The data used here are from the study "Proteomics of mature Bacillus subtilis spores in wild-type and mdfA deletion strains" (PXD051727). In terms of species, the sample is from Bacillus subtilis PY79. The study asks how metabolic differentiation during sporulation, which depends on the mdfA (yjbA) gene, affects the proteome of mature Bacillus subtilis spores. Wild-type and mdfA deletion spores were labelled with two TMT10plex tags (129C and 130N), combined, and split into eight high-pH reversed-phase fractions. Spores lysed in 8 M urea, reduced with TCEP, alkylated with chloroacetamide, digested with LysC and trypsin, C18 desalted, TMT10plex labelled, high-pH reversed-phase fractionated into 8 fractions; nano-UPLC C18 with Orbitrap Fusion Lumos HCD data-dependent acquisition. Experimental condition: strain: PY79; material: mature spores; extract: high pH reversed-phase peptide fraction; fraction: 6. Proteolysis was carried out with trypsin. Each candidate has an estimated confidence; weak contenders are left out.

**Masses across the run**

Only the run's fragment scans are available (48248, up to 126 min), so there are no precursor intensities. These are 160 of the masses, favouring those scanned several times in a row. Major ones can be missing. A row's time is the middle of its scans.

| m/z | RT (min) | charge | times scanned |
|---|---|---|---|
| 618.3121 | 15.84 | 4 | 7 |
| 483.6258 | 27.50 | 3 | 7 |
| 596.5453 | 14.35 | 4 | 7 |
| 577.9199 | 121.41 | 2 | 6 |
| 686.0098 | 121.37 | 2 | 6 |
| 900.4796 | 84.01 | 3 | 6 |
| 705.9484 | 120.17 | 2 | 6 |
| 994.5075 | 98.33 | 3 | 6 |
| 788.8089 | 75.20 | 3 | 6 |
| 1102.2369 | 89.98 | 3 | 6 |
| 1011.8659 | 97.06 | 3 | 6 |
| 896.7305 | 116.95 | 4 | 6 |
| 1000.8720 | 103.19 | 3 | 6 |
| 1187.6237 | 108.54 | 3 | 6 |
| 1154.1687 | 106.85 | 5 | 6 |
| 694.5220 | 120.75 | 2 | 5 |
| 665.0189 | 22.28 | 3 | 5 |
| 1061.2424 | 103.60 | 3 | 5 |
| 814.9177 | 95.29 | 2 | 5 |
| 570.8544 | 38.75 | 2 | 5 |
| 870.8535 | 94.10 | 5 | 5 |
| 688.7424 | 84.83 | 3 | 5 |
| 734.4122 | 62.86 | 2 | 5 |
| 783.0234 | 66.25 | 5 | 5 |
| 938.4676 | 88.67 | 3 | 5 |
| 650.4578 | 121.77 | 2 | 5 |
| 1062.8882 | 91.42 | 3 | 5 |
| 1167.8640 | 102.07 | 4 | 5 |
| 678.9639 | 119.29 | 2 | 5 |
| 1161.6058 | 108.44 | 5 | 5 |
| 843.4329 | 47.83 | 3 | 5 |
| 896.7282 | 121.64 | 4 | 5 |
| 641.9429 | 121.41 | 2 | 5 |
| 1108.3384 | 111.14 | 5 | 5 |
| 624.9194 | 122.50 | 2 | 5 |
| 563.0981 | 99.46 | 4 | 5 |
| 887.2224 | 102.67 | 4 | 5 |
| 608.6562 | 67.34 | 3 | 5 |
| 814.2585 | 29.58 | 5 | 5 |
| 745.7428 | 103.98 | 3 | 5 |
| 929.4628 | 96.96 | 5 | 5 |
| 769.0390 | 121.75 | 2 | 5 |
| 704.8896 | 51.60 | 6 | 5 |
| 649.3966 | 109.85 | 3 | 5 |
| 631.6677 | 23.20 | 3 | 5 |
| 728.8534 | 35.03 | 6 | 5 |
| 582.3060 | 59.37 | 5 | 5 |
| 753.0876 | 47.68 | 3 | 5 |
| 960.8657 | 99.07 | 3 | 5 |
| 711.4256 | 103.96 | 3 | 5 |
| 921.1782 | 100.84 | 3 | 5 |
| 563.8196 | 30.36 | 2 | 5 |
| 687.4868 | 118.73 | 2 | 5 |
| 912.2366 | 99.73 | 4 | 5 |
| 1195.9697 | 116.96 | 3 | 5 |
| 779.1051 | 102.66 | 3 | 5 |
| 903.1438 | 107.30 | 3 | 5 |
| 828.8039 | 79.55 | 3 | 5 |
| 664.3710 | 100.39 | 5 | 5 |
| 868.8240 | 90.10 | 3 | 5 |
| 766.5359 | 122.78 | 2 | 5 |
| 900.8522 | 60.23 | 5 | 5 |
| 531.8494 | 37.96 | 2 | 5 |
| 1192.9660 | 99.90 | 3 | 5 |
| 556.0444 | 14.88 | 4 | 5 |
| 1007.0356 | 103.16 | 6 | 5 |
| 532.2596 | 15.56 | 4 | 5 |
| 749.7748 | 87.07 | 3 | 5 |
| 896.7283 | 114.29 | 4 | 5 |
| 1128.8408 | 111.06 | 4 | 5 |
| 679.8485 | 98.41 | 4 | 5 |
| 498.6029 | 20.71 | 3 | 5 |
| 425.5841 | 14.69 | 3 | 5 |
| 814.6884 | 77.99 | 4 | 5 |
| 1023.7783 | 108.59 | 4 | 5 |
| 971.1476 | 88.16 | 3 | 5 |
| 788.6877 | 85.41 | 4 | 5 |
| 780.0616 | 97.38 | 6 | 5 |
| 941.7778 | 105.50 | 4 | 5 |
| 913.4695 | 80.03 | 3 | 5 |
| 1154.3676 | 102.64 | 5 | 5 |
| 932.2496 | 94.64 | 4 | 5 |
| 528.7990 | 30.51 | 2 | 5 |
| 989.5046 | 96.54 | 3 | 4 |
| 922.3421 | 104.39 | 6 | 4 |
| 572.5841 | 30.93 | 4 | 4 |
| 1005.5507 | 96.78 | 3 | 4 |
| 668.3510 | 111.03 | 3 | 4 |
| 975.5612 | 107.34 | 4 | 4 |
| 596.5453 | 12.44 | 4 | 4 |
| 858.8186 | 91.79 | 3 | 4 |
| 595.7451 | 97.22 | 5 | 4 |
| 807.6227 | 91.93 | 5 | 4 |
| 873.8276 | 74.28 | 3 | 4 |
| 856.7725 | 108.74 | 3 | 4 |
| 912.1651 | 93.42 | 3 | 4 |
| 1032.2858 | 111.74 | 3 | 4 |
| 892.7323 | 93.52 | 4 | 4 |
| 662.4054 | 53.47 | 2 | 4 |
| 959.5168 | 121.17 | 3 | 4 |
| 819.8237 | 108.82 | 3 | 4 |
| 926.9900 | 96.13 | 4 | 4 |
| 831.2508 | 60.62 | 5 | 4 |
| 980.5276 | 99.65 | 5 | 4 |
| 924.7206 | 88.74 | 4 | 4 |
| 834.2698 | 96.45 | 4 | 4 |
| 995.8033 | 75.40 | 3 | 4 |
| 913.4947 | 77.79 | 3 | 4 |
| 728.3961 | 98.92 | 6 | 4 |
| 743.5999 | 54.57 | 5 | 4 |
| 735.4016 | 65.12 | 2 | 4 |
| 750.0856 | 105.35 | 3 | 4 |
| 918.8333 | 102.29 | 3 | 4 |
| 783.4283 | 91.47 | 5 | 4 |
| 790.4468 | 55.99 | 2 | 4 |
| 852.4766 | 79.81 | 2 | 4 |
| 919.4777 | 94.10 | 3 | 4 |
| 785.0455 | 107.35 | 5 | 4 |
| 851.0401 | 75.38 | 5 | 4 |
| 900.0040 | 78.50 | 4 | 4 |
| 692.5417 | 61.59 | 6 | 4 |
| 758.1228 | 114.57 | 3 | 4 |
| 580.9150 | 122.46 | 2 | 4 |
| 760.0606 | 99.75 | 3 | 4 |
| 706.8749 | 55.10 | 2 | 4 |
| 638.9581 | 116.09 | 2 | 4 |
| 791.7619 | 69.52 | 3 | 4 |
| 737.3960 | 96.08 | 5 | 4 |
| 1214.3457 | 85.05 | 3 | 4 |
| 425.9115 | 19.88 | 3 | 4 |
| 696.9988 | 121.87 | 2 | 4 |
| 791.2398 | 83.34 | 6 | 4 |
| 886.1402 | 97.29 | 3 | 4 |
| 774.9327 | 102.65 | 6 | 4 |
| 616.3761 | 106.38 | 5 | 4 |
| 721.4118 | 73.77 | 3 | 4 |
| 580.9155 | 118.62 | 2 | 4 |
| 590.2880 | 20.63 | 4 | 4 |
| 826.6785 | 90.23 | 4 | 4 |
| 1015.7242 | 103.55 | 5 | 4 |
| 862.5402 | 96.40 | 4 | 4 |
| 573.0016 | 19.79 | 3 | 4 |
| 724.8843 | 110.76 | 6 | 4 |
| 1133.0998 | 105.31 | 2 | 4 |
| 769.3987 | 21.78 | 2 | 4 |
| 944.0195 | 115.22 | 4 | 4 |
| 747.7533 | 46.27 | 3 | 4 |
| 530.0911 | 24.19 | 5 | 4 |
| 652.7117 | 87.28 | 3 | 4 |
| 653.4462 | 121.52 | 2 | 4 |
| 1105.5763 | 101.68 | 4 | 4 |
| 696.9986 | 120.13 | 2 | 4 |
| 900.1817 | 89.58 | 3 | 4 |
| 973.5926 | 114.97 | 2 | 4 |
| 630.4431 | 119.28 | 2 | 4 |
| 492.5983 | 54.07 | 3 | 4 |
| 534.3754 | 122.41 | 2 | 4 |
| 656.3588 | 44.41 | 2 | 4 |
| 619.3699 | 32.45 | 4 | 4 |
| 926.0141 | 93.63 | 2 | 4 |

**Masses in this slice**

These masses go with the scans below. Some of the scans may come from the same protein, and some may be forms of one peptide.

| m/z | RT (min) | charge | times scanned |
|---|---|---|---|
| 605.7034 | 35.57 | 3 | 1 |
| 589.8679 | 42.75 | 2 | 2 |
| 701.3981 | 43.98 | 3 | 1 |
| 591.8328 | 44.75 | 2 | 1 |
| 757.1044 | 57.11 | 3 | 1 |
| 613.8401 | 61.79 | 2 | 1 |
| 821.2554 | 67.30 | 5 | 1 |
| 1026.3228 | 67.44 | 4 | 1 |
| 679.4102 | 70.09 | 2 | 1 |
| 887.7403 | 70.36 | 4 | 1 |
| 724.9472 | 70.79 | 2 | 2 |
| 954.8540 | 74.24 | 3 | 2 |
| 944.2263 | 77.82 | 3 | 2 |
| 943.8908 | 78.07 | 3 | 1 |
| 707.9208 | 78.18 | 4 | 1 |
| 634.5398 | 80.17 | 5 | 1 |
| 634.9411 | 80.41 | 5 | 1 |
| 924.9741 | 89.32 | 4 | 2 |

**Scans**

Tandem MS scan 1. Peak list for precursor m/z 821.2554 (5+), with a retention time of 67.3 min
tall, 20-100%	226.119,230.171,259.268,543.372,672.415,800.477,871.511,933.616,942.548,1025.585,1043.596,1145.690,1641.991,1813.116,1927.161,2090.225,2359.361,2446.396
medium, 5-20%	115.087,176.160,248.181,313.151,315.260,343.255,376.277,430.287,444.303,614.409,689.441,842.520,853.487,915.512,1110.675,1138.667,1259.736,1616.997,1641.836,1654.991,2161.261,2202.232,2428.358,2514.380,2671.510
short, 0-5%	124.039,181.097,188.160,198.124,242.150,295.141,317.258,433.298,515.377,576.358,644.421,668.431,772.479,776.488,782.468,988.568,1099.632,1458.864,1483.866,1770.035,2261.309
Labelled peaks: 800.477 b5 | 871.511 b6 | 1813.116 y10 | 2359.361 y15 | 672.415 b4 | 1025.585 b8-H2O | 230.171 cleaved tag | 2446.396 y16 | 543.372 b3 | 933.616 y4 | 1043.596 b8 | 942.548 b7 | 226.119 int. PQ | 1927.161 y11 | 1145.690 y6 | 2090.225 y12 | 2671.510 y18 | 2161.261 y13 | 1259.736 y7 | 444.303 b2 | 313.151 int. PQS | 1138.667 b9-H2O | 376.277 y1 | 343.255 b1 | 315.260 a1 | 1616.997 y8 | 198.124 int. PQ-CO | 576.358 y3 | 515.377 a3 | 772.479 a5 | 644.421 a4 | 295.141 int. PQS-H2O | 668.431 int. NPVK[TMT6plex] | 242.150 int. LAG | 782.468 b5-H2O
Sequence: [TMT6plex]-LTVEQAATLAGM[Oxidation]PQSPTAYNPVK[TMT6plex]NPDK[TMT6plex]AEK[TMT6plex]
Match probability: 99%
Source protein: Penicillin-binding protein 1A/1B (ponA, P39793)
Probably co-isolated: [TMT6plex]-LSIAIDGPAAAGK[TMT6plex]/2 at m/z 821.50, with 430.287 b2 | 433.298 y2 | 614.409 b4 | 842.520 b6 | 915.512 y8 | 1099.632 y10

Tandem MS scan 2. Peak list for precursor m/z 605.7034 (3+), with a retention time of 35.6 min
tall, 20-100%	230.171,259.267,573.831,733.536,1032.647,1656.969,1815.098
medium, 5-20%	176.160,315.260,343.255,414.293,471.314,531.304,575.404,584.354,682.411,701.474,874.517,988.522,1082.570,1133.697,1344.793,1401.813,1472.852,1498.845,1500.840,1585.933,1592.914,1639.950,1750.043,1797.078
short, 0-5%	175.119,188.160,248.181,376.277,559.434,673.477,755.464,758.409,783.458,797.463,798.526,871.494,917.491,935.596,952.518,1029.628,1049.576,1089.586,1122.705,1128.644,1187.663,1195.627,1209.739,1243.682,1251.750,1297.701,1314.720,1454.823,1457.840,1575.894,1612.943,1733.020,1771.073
Labelled peaks: 1815.098 precursor | 230.171 cleaved tag | 1032.647 y5 | 733.536 y2 | 1472.852 y10 | 1401.813 y9 | 343.255 b1 | 471.314 b3 | 1344.793 y8 | 414.293 b2 | 315.260 a1 | 1082.570 b9 | 682.411 b5 | 1133.697 y6 | 783.458 b6 | 376.277 y1 | 755.464 a6 | 935.596 y4
Sequence: [TMT6plex]-LAGPNTPSDK[TMT6plex]K[TMT6plex]
Match probability: 99%
Source protein: Penicillin-binding protein 1A/1B (ponA, P39793)

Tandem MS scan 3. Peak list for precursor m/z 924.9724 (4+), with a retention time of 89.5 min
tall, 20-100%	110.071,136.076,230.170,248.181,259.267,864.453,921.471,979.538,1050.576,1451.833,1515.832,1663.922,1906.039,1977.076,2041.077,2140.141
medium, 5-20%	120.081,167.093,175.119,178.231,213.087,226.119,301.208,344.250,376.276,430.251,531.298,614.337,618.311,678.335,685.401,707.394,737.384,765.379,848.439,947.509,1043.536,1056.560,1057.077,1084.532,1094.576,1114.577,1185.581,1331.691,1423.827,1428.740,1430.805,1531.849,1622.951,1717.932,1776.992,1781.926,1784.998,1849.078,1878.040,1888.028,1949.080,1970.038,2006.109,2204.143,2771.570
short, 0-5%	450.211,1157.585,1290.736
Labelled peaks: 230.170 cleaved tag | 136.076 imm. Y | 921.471 b6 | 864.453 b5 | 1185.581 b8 | 1531.849 y11-CH4SO | 1717.932 y12-CH4SO | 376.276 y1 | 765.379 b4 | 1430.805 y10-CH4SO | 1084.532 b7 | 120.081 imm. F | 618.311 b3 | 1781.926 y12 | 1888.028 y14-CH4SO | 737.384 a4 | 1157.585 a8 | 1290.736 y8
Sequence: [TMT6plex]-DSWFVGYTPQYTAAVWTGM[Oxidation]GENEAGK[TMT6plex]K[TMT6plex]
Match probability: 90%
Source protein: Penicillin-binding protein 1A/1B (ponA, P39793)
Probably co-isolated: [TMT6plex]-AETM[Oxidation]FSVFK[TMT6plex]PDIEAYPSGHAFFM[Oxidation]QSVLR/4 at m/z 924.72, with 175.119 y1 | 430.251 b2 | 531.298 b3 | 678.335 b4 | 1043.536 y8 | 1114.577 y9 | 1515.832 b9 | 1970.038 b13 | 2041.077 b14 | 2204.143 b15

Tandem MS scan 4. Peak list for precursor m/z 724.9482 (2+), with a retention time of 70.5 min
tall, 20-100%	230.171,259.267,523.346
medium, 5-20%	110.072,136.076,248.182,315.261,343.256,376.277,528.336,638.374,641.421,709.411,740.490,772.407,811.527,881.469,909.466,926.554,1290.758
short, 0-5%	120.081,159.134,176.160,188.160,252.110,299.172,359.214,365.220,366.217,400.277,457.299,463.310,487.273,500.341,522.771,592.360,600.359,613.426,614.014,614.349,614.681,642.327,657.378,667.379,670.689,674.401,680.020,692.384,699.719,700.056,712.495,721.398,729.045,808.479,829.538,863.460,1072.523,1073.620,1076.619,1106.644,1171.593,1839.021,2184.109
Labelled peaks: 523.346 y2 | 230.171 cleaved tag | 641.421 b5 | 926.554 b8 | 528.336 b4 | 376.277 y1 | 740.490 b6 | 315.261 a1 | 638.374 y3 | 343.256 b1 | 709.411 y4 | 811.527 b7 | 1106.644 y9 | 500.341 a4 | 613.426 a5 | 457.299 b3 | 400.277 b2 | 120.081 imm. F | 712.495 a6 | 808.479 y5 | 299.172 int. GGAL | 1073.620 b9 | 692.384 y4-NH3
Sequence: [TMT6plex]-IGGALVAN[Deamidated]FK[TMT6plex]
Match probability: 99%
Source protein: Penicillin-binding protein 1A/1B (ponA, P39793)

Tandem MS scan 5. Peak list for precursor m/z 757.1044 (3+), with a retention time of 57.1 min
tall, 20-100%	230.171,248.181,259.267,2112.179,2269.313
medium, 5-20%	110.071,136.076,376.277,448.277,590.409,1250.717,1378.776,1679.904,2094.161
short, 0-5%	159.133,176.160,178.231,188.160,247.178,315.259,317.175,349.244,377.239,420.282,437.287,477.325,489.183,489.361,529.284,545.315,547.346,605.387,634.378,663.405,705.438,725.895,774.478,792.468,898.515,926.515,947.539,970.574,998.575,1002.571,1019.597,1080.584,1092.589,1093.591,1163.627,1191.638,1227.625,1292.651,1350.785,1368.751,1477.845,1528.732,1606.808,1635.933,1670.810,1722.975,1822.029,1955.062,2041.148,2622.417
Labelled peaks: 230.171 cleaved tag | 2269.313 precursor | 1250.717 b8 | 376.277 y1 | 1679.904 b12 | 590.409 y3 | 448.277 b2 | 1378.776 b9 | 792.468 y5 | 377.239 b1 | 547.346 b3 | 1019.597 y7 | 1722.975 y12 | 349.244 a1 | 1002.571 y7-NH3 | 1477.845 b10 | 1822.029 y13 | 634.378 b4 | 489.361 y2 | 705.438 y4 | 1635.933 y11 | 420.282 a2 | 1350.785 a9 | 1191.638 y9
Sequence: [TMT6plex]-FAVSSK[TMT6plex]GDQVSDTLK[TMT6plex]
Match probability: 99%
Source protein: NAD kinase 1 (ppnKA, O31612)

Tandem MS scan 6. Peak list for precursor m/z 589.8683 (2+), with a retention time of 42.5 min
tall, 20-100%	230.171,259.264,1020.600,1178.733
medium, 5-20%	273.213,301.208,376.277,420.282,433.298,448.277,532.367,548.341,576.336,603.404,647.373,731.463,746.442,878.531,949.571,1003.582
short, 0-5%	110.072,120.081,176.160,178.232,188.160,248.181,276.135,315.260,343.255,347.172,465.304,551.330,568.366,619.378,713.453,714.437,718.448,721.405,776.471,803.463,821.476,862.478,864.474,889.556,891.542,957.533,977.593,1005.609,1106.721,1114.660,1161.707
Labelled peaks: 1178.733 precursor | 230.171 cleaved tag | 647.373 b4 | 576.336 b3 | 433.298 y2 | 301.208 b1 | 603.404 y4 | 878.531 y6 | 532.367 y3 | 746.442 b5 | 273.213 a1 | 448.277 b2 | 376.277 y1 | 731.463 y5 | 548.341 a3 | 420.282 a2 | 619.378 a4 | 714.437 y5-NH3 | 718.448 a5 | 803.463 b6 | 347.172 int. FQA | 120.081 imm. F
Sequence: [TMT6plex]-AFQAVGK[TMT6plex]
Match probability: 99%
Source protein: Penicillin-binding protein 1A/1B (ponA, P39793)

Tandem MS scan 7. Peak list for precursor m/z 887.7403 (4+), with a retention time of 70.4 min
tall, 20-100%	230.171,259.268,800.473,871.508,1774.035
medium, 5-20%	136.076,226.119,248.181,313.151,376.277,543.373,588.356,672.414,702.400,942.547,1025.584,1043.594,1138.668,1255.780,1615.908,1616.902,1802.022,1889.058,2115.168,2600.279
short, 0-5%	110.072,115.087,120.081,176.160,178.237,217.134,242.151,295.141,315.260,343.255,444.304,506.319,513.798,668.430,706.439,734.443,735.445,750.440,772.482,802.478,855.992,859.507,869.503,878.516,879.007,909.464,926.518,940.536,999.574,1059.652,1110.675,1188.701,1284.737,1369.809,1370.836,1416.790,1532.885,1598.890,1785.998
Labelled peaks: 871.508 b6 | 800.473 b5 | 230.171 cleaved tag | 376.277 y1 | 1255.780 y7 | 672.414 b4 | 1889.058 y13 | 1025.584 b8-H2O | 1043.594 b8 | 942.547 b7 | 1802.022 y12 | 588.356 y3 | 226.119 int. PQ | 543.373 b3 | 702.400 y4 | 136.076 imm. Y | 1138.668 b9-H2O | 313.151 int. PQS | 343.255 b1 | 1532.885 y9 | 444.304 b2 | 315.260 a1 | 1284.737 b11 | 668.430 int. NPVK[TMT6plex] | 1059.652 y5 | 772.482 a5 | 295.141 int. PQS-H2O | 242.151 int. LAG
Sequence: [TMT6plex]-LTVEQAATLAGM[Oxidation]PQSPTAYNPVK[TMT6plex]NPDK[TMT6plex] isolated at M+3
Match probability: 95%
Source protein: Penicillin-binding protein 1A/1B (ponA, P39793)

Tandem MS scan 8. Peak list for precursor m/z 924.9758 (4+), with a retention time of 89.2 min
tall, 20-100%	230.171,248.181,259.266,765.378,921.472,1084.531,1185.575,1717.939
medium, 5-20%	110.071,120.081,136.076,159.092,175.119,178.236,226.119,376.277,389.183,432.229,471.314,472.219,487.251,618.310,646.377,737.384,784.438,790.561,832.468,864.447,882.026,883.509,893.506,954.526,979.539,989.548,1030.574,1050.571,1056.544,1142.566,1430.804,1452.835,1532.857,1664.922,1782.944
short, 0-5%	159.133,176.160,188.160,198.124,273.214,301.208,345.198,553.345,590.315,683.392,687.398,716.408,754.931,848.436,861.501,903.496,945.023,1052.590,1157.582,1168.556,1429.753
The same precursor as scan 3 and at about the same time. Recurring here: scan 3's b3, b4, b5, b6, b7, b8 and y1.
Labelled peaks: 230.171 cleaved tag | 1717.939 y12-CH4SO | 765.378 b4 | 1185.575 b8 | 921.472 b6 | 1084.531 b7 | 136.076 imm. Y | 864.447 b5 | 1430.804 y10-CH4SO | 376.277 y1 | 618.310 b3 | 1056.544 a7 | 120.081 imm. F | 159.092 imm. W | 737.384 a4 | 432.229 b2 | 389.183 int. PQY | 790.561 y3 | 1157.582 a8 | 590.315 a3 | 345.198 b1
Sequence: [TMT6plex]-DSWFVGYTPQYTAAVWTGM[Oxidation]GENEAGK[TMT6plex]K[TMT6plex]
Match probability: 90%
Source protein: Penicillin-binding protein 1A/1B (ponA, P39793)

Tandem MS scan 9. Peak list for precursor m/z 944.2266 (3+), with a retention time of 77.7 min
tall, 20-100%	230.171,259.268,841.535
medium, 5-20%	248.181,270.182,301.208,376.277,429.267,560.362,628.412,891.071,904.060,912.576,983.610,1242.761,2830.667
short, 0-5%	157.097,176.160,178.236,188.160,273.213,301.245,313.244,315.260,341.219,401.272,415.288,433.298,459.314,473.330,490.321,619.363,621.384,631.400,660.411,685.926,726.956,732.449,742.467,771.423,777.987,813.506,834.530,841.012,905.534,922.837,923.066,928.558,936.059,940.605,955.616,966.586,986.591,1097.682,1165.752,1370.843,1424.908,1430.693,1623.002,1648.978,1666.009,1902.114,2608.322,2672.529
Labelled peaks: 230.171 cleaved tag | 376.277 y1 | 429.267 b2 | 301.208 b1 | 273.213 a1 | 813.506 y5-H2O | 619.363 y3 | 401.272 a2 | 771.423 b6 | 490.321 y2 | 621.384 b8++ | 732.449 y4
Sequence: [TMT6plex]-AQPGSTIK[TMT6plex]PILDYGPVIENK[TMT6plex] isolated at M+3
Match probability: 90%
Source protein: Penicillin-binding protein 1A/1B (ponA, P39793)

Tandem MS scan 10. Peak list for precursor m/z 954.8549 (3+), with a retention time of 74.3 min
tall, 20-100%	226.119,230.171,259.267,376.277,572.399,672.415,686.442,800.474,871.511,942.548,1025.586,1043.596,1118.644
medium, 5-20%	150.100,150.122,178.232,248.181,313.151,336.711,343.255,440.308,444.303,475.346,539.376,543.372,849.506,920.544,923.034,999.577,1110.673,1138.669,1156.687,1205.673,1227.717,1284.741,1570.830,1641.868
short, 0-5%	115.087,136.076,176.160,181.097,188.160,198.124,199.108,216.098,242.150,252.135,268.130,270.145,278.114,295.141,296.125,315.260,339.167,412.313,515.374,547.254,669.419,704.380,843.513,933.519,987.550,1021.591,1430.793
Labelled peaks: 572.399 y3 | 800.474 b5 | 871.511 b6 | 1025.586 b8-H2O | 1043.596 b8 | 230.171 cleaved tag | 942.548 b7 | 376.277 y1 | 686.442 y4 | 672.415 b4 | 1118.644 y8 | 226.119 int. PQ | 543.372 b3 | 849.506 y5 | 313.151 int. PQS | 1284.741 b11 | 1138.669 b9-H2O | 444.303 b2 | 1205.673 y9 | 1227.717 b10 | 920.544 y6 | 343.255 b1 | 1156.687 b9 | 475.346 y2 | 1430.793 y11 | 278.114 int. YN | 252.135 int. PTA-H2O | 315.260 a1 | 181.097 int. PT-H2O | 136.076 imm. Y | 1021.591 y7 | 295.141 int. PQS-H2O | 843.513 a6 | 216.098 int. QS | 242.150 int. LAG | 547.254 int. PTAYN | 198.124 int. PQ-CO | 270.145 int. PTA | 199.108 int. PT | 515.374 a3 | 669.419 y4-NH3
Sequence: [TMT6plex]-LTVEQAATLAGM[Oxidation]PQSPTAYNPVK[TMT6plex] isolated at M+1
Match probability: 99%
Source protein: Penicillin-binding protein 1A/1B (ponA, P39793)

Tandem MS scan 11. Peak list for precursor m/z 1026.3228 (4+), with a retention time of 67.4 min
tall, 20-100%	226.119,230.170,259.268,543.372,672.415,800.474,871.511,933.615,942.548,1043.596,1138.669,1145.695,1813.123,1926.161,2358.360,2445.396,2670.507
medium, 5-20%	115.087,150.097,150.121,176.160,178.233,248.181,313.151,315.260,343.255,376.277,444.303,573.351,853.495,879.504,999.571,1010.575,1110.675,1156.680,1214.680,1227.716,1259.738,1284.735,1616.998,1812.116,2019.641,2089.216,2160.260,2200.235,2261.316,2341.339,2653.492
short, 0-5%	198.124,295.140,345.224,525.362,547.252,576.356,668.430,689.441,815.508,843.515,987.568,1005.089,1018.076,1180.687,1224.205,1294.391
The same neutral mass as scan 1, in a different charge state and at about the same time. Shared peaks include that scan's b8, y1, y3, y4, y6, y7, y8 and y10.
Labelled peaks: 871.511 b6 | 800.474 b5 | 1043.596 b8 | 1813.123 y10 | 942.548 b7 | 672.415 b4 | 933.615 y4 | 1138.669 b9-H2O | 230.170 cleaved tag | 543.372 b3 | 1145.695 y6 | 226.119 int. PQ | 313.151 int. PQS | 1284.735 b11 | 1259.738 y7 | 1227.716 b10 | 1616.998 y8 | 376.277 y1 | 444.303 b2 | 2341.339 y15-H2O | 2653.492 y18-H2O | 343.255 b1 | 1156.680 b9 | 853.495 b6-H2O | 573.351 y6++ | 315.260 a1 | 198.124 int. PQ-CO | 576.356 y3 | 547.252 int. PTAYN | 843.515 a6 | 668.430 int. NPVK[TMT6plex] | 525.362 b3-H2O | 295.140 int. PQS-H2O
Sequence: [TMT6plex]-LTVEQAATLAGM[Oxidation]PQSPTAYNPVK[TMT6plex]NPDK[TMT6plex]AEK[TMT6plex]
Match probability: 99%
Source protein: Penicillin-binding protein 1A/1B (ponA, P39793)

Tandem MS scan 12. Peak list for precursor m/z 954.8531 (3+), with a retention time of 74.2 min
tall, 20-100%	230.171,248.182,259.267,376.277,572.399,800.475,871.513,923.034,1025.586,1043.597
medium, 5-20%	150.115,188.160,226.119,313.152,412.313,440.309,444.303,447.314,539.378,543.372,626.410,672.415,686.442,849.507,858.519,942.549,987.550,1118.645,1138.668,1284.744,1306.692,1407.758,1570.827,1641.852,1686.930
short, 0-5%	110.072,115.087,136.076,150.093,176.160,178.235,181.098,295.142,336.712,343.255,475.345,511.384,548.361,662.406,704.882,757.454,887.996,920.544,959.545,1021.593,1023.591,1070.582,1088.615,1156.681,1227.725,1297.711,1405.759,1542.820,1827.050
Labelled peaks: 230.171 cleaved tag | 572.399 y3 | 871.513 b6 | 800.475 b5 | 1025.586 b8-H2O | 376.277 y1 | 1043.597 b8 | 942.549 b7 | 672.415 b4 | 686.442 y4 | 1118.645 y8 | 226.119 int. PQ | 543.372 b3 | 849.507 y5 | 313.152 int. PQS | 1138.668 b9-H2O | 1284.744 b11 | 444.303 b2 | 136.076 imm. Y | 343.255 b1 | 920.544 y6 | 1156.681 b9 | 1227.725 b10 | 295.142 int. PQS-H2O | 1021.593 y7 | 475.345 y2
Sequence: [TMT6plex]-LTVEQAATLAGM[Oxidation]PQSPTAYNPVK[TMT6plex] isolated at M+1
Match probability: 95%
Source protein: Penicillin-binding protein 1A/1B (ponA, P39793)

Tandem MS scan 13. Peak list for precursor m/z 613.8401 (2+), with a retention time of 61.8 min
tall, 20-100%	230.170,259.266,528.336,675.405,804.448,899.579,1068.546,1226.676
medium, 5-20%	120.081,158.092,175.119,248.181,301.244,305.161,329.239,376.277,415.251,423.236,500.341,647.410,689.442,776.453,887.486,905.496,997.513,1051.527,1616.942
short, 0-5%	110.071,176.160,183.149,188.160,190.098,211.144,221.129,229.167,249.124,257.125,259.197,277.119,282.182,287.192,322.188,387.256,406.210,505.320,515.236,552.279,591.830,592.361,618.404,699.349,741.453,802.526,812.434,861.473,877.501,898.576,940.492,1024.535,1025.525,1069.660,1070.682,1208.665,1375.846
Labelled peaks: 1226.676 precursor | 230.170 cleaved tag | 528.336 b3 | 804.448 b5 | 675.405 b4 | 415.251 b2 | 175.119 y1 | 120.081 imm. F | 423.236 y3 | 905.496 b6 | 776.453 a5 | 500.341 a3 | 305.161 y2-NH3 | 887.486 b6-H2O | 647.410 a4 | 158.092 y1-NH3 | 287.192 b1 | 387.256 a2 | 699.349 y5 | 877.501 a6 | 812.434 y6 | 322.188 y2 | 940.492 y7 | 259.197 a1 | 552.279 y4 | 406.210 y3-NH3
Sequence: [TMT6plex]-GQLFETFR
Match probability: 99%
Source protein: NAD kinase 1 (ppnKA, O31612)

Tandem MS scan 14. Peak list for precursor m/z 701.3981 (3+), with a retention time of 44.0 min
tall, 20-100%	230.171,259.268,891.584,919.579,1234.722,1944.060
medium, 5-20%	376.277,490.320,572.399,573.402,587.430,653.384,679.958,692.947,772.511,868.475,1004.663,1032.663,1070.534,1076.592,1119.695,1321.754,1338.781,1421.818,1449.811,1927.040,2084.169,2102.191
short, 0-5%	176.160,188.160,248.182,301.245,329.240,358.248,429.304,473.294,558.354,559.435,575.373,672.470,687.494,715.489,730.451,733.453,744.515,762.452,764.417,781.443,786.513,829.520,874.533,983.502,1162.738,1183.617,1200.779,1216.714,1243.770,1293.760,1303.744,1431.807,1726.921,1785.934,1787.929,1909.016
Labelled peaks: 1234.722 b7 | 891.584 a4 | 230.171 cleaved tag | 919.579 b4 | 2102.191 precursor | 772.511 b3 | 376.277 y1 | 653.384 y3 | 490.320 y2 | 868.475 y5 | 1032.663 b5 | 1004.663 a5 | 1070.534 y7 | 1449.811 b9 | 1321.754 b8 | 587.430 b1 | 1421.818 a9 | 1119.695 b6 | 559.435 a1 | 1303.744 b8-H2O | 1431.807 b9-H2O | 983.502 y6 | 764.417 y4-NH3 | 358.248 b2++ | 744.515 a3 | 781.443 y4 | 687.494 a2 | 1726.921 b11 | 1216.714 b7-H2O | 1293.760 a8 | 1183.617 y8 | 715.489 b2 | 473.294 y2-NH3
Sequence: [TMT6plex]-K[TMT6plex]QGFISDSQYNK[TMT6plex]
Match probability: 99%
Source protein: Penicillin-binding protein 1A/1B (ponA, P39793)

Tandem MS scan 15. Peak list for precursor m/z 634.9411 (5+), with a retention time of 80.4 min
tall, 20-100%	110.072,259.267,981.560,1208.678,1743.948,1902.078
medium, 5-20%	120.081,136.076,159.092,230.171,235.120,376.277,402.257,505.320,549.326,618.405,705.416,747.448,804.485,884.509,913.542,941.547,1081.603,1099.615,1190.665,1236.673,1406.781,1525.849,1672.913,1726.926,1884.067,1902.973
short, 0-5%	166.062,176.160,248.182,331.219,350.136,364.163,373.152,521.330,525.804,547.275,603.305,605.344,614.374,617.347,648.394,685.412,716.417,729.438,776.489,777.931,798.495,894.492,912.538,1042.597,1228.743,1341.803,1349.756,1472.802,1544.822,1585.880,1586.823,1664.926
Labelled peaks: 981.560 y6 | 1208.678 a10 | 110.072 imm. H | 747.448 y4 | 1236.673 b10 | 705.416 b5 | 618.405 y3 | 376.277 y1 | 884.509 y5 | 1406.781 b12 | 230.171 cleaved tag | 804.485 b6 | 159.092 imm. W | 505.320 y2 | 235.120 int. PH | 120.081 imm. F | 136.076 imm. Y | 1902.973 b16 | 549.326 b3 | 1099.615 b9 | 402.257 b2 | 941.547 b7 | 1081.603 b9-H2O | 1042.597 b8 | 648.394 b4 | 364.163 int. PHE | 729.438 y4-H2O | 1349.756 b11 | 776.489 a6 | 521.330 a3 | 350.136 int. YAD | 373.152 int. ADW | 331.219 b1
Sequence: [TMT6plex]-TAFVGVHTGHLGFYADWVPHEIEK[TMT6plex] isolated at M+2
Match probability: 99%
Source protein: NAD kinase 1 (ppnKA, O31612)

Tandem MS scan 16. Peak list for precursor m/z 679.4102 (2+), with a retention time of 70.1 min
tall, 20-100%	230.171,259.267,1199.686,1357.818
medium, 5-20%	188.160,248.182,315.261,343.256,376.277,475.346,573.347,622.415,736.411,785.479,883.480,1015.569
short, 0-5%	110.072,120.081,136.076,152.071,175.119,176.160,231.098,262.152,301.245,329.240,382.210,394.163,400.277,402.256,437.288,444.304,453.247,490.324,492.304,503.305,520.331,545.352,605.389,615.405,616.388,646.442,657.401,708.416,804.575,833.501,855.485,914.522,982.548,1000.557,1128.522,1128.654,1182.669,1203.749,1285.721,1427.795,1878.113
Labelled peaks: 230.171 cleaved tag | 1357.818 precursor | 376.277 y1 | 736.411 b4 | 573.347 b3 | 883.480 b5 | 343.256 b1 | 315.261 a1 | 1015.569 y6 | 475.346 y2 | 622.415 y3 | 785.479 y4 | 136.076 imm. Y | 120.081 imm. F | 982.548 b6 | 444.304 b2 | 855.485 a5 | 708.416 a4 | 545.352 a3 | 914.522 y5 | 605.389 y3-NH3 | 394.163 int. TEY
Sequence: [TMT6plex]-LTEYFVK[TMT6plex]
Match probability: 99%
Source protein: Penicillin-binding protein 1A/1B (ponA, P39793)

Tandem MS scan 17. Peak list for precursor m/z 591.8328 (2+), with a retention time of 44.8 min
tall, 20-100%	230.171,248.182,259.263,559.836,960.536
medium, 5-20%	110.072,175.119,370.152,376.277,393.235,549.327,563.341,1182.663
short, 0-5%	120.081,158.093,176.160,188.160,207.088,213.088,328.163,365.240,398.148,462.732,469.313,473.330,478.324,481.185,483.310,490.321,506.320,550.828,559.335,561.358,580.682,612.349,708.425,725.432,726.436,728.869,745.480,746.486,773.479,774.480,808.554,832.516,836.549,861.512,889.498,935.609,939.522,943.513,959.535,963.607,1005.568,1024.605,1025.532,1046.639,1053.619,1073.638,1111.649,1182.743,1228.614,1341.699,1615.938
Labelled peaks: 559.836 precursor-CH4SO++ 13C | 230.171 cleaved tag | 563.341 b3 | 393.235 b1 | 175.119 y1 | 774.480 b5 13C | 365.240 a1 | 559.335 precursor-CH4SO++ | 746.486 a5 13C | 726.436 y7-CH4SO 13C | 506.320 b2 | 612.349 y6-CH4SO | 725.432 y7-CH4SO | 745.480 a5 | 773.479 b5 | 158.093 y1-NH3 | 478.324 a2
Sequence: [TMT6plex]-YLGPISM[Oxidation]R isolated at M+1
Match probability: 65%
Source protein: Penicillin-binding protein 1A/1B (ponA, P39793), if the peptide is right

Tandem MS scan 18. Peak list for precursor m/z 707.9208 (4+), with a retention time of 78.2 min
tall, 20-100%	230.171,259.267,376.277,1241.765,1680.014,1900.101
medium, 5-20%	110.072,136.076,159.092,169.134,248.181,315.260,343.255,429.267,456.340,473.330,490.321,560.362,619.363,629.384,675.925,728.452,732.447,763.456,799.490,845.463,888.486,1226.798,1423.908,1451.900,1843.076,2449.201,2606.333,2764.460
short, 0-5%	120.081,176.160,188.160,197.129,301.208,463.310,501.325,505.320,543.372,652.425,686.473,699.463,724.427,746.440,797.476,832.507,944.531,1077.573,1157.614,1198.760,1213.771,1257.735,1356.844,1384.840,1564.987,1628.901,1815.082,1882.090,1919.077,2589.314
Labelled peaks: 230.171 cleaved tag | 1680.014 b12 | 1900.101 b14 | 1241.765 b8 | 376.277 y1 | 619.363 y3 | 732.447 y4 | 490.321 y2 | 136.076 imm. Y | 1843.076 b13 | 1423.908 a10 | 429.267 b2 | 1451.900 b10 | 1213.771 a8 | 1564.987 b11 | 301.208 b1 | 1815.082 a13 | 1882.090 b14-H2O
Sequence: [TMT6plex]-AQPGSTIK[TMT6plex]PILDYGPVIENK[TMT6plex] isolated at M+1
Match probability: 99%
Source protein: Penicillin-binding protein 1A/1B (ponA, P39793)

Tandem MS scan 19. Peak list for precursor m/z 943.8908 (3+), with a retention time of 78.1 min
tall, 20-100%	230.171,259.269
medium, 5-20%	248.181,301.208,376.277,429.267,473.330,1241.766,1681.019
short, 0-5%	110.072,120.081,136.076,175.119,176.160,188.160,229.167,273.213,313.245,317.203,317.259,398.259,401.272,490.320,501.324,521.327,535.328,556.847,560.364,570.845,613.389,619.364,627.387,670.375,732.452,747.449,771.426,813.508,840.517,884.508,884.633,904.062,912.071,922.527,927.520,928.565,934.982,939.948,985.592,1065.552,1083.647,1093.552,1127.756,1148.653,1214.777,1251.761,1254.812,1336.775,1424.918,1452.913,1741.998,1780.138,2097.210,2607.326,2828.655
Labelled peaks: 230.171 cleaved tag | 429.267 b2 | 301.208 b1 | 1241.766 b8 | 376.277 y1 | 619.364 y3 | 490.320 y2 | 732.452 y4 | 401.272 a2 | 813.508 y5-H2O | 273.213 a1 | 1148.653 y8 | 985.592 y7 | 928.565 y6 | 771.426 b6 | 840.517 b12++ | 136.076 imm. Y | 670.375 b5 | 884.508 b7
Sequence: [TMT6plex]-AQPGSTIK[TMT6plex]PILDYGPVIENK[TMT6plex] isolated at M+2
Match probability: 99%
Source protein: Penicillin-binding protein 1A/1B (ponA, P39793)

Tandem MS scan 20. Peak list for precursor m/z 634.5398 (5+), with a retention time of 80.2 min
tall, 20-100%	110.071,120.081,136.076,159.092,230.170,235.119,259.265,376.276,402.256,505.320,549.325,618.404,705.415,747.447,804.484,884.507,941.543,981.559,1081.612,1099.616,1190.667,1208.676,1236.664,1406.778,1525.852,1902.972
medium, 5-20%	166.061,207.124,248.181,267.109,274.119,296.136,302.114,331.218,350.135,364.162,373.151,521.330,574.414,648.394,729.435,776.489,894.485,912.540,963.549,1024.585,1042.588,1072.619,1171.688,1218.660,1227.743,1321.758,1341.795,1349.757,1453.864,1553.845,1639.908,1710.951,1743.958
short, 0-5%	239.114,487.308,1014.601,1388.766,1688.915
Labelled peaks: 981.559 y6 | 1208.676 a10 | 1236.664 b10 | 747.447 y4 | 110.071 imm. H | 1406.778 b12 | 705.415 b5 | 884.507 y5 | 618.404 y3 | 1902.972 b16 | 804.484 b6 | 235.119 int. PH | 549.325 b3 | 159.092 imm. W | 1099.616 b9 | 505.320 y2 | 376.276 y1 | 120.081 imm. F | 1525.852 a13 | 136.076 imm. Y | 941.543 b7 | 230.170 cleaved tag | 402.256 b2 | 1042.588 b8 | 894.485 b15++ | 1553.845 b13 | 648.394 b4 | 1349.757 b11 | 776.489 a6 | 364.162 int. PHE | 729.435 y4-H2O | 1024.585 b8-H2O | 1218.660 b10-H2O | 350.135 int. YAD | 963.549 y6-H2O | 267.109 int. HE | 521.330 a3 | 373.151 int. ADW | 1321.758 a11 | 207.124 int. PH-CO | 302.114 int. DW | 296.136 int. HTG | 331.218 b1 | 274.119 int. DW-CO | 239.114 int. HT | 1388.766 b12-H2O | 487.308 y2-H2O | 1014.601 a8
Sequence: [TMT6plex]-TAFVGVHTGHLGFYADWVPHEIEK[TMT6plex]
Match probability: 99%
Source protein: NAD kinase 1 (ppnKA, O31612)

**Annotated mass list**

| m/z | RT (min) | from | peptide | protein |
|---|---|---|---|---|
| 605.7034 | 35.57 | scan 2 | [TMT6plex]-LAGPNTPSDK[TMT6plex]K[TMT6plex] | ponA |
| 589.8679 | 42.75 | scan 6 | [TMT6plex]-AFQAVGK[TMT6plex] | ponA |
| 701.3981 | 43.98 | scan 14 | [TMT6plex]-K[TMT6plex]QGFISDSQYNK[TMT6plex] | ponA |
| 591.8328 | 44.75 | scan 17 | [TMT6plex]-YLGPISM[Oxidation]R isolated at M+1 (uncertain) | ponA, if the peptide is right |
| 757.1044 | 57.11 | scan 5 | [TMT6plex]-FAVSSK[TMT6plex]GDQVSDTLK[TMT6plex] | ppnKA |
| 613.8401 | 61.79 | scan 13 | [TMT6plex]-GQLFETFR | ppnKA |
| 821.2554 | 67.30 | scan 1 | [TMT6plex]-LTVEQAATLAGM[Oxidation]PQSPTAYNPVK[TMT6plex]NPDK[TMT6plex]AEK[TMT6plex] | ponA |
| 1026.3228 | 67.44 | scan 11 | [TMT6plex]-LTVEQAATLAGM[Oxidation]PQSPTAYNPVK[TMT6plex]NPDK[TMT6plex]AEK[TMT6plex] | ponA |
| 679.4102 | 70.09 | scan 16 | [TMT6plex]-LTEYFVK[TMT6plex] | ponA |
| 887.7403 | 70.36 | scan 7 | [TMT6plex]-LTVEQAATLAGM[Oxidation]PQSPTAYNPVK[TMT6plex]NPDK[TMT6plex] isolated at M+3 | ponA |
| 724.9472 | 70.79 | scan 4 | [TMT6plex]-IGGALVAN[Deamidated]FK[TMT6plex] | ponA |
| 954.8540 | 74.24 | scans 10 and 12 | [TMT6plex]-LTVEQAATLAGM[Oxidation]PQSPTAYNPVK[TMT6plex] isolated at M+1 | ponA |
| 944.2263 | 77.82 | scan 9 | [TMT6plex]-AQPGSTIK[TMT6plex]PILDYGPVIENK[TMT6plex] isolated at M+3 | ponA |
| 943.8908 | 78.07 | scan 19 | [TMT6plex]-AQPGSTIK[TMT6plex]PILDYGPVIENK[TMT6plex] isolated at M+2 | ponA |
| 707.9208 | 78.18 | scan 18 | [TMT6plex]-AQPGSTIK[TMT6plex]PILDYGPVIENK[TMT6plex] isolated at M+1 | ponA |
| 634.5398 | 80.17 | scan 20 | [TMT6plex]-TAFVGVHTGHLGFYADWVPHEIEK[TMT6plex] | ppnKA |
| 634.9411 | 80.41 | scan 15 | [TMT6plex]-TAFVGVHTGHLGFYADWVPHEIEK[TMT6plex] isolated at M+2 | ppnKA |
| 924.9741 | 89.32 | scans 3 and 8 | [TMT6plex]-DSWFVGYTPQYTAAVWTGM[Oxidation]GENEAGK[TMT6plex]K[TMT6plex] | ponA |

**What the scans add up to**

- Scans 1, 2, 3, 4, 6, 7, 8, 9, 10, 11, 12, 14, 16, 18 and 19: 10 peptides of Penicillin-binding protein 1A/1B (ponA, P39793). These scans cover residues 130-139, 221-250, 261-272, 386-405, 454-460, 596-622 and 670-687 of its 914 residues. Scan 17 may belong here too.
- Scans 5, 13, 15 and 20: 3 peptides of NAD kinase 1 (ppnKA, O31612). These scans cover residues 3-17, 62-85 and 141-148 of its 266 residues.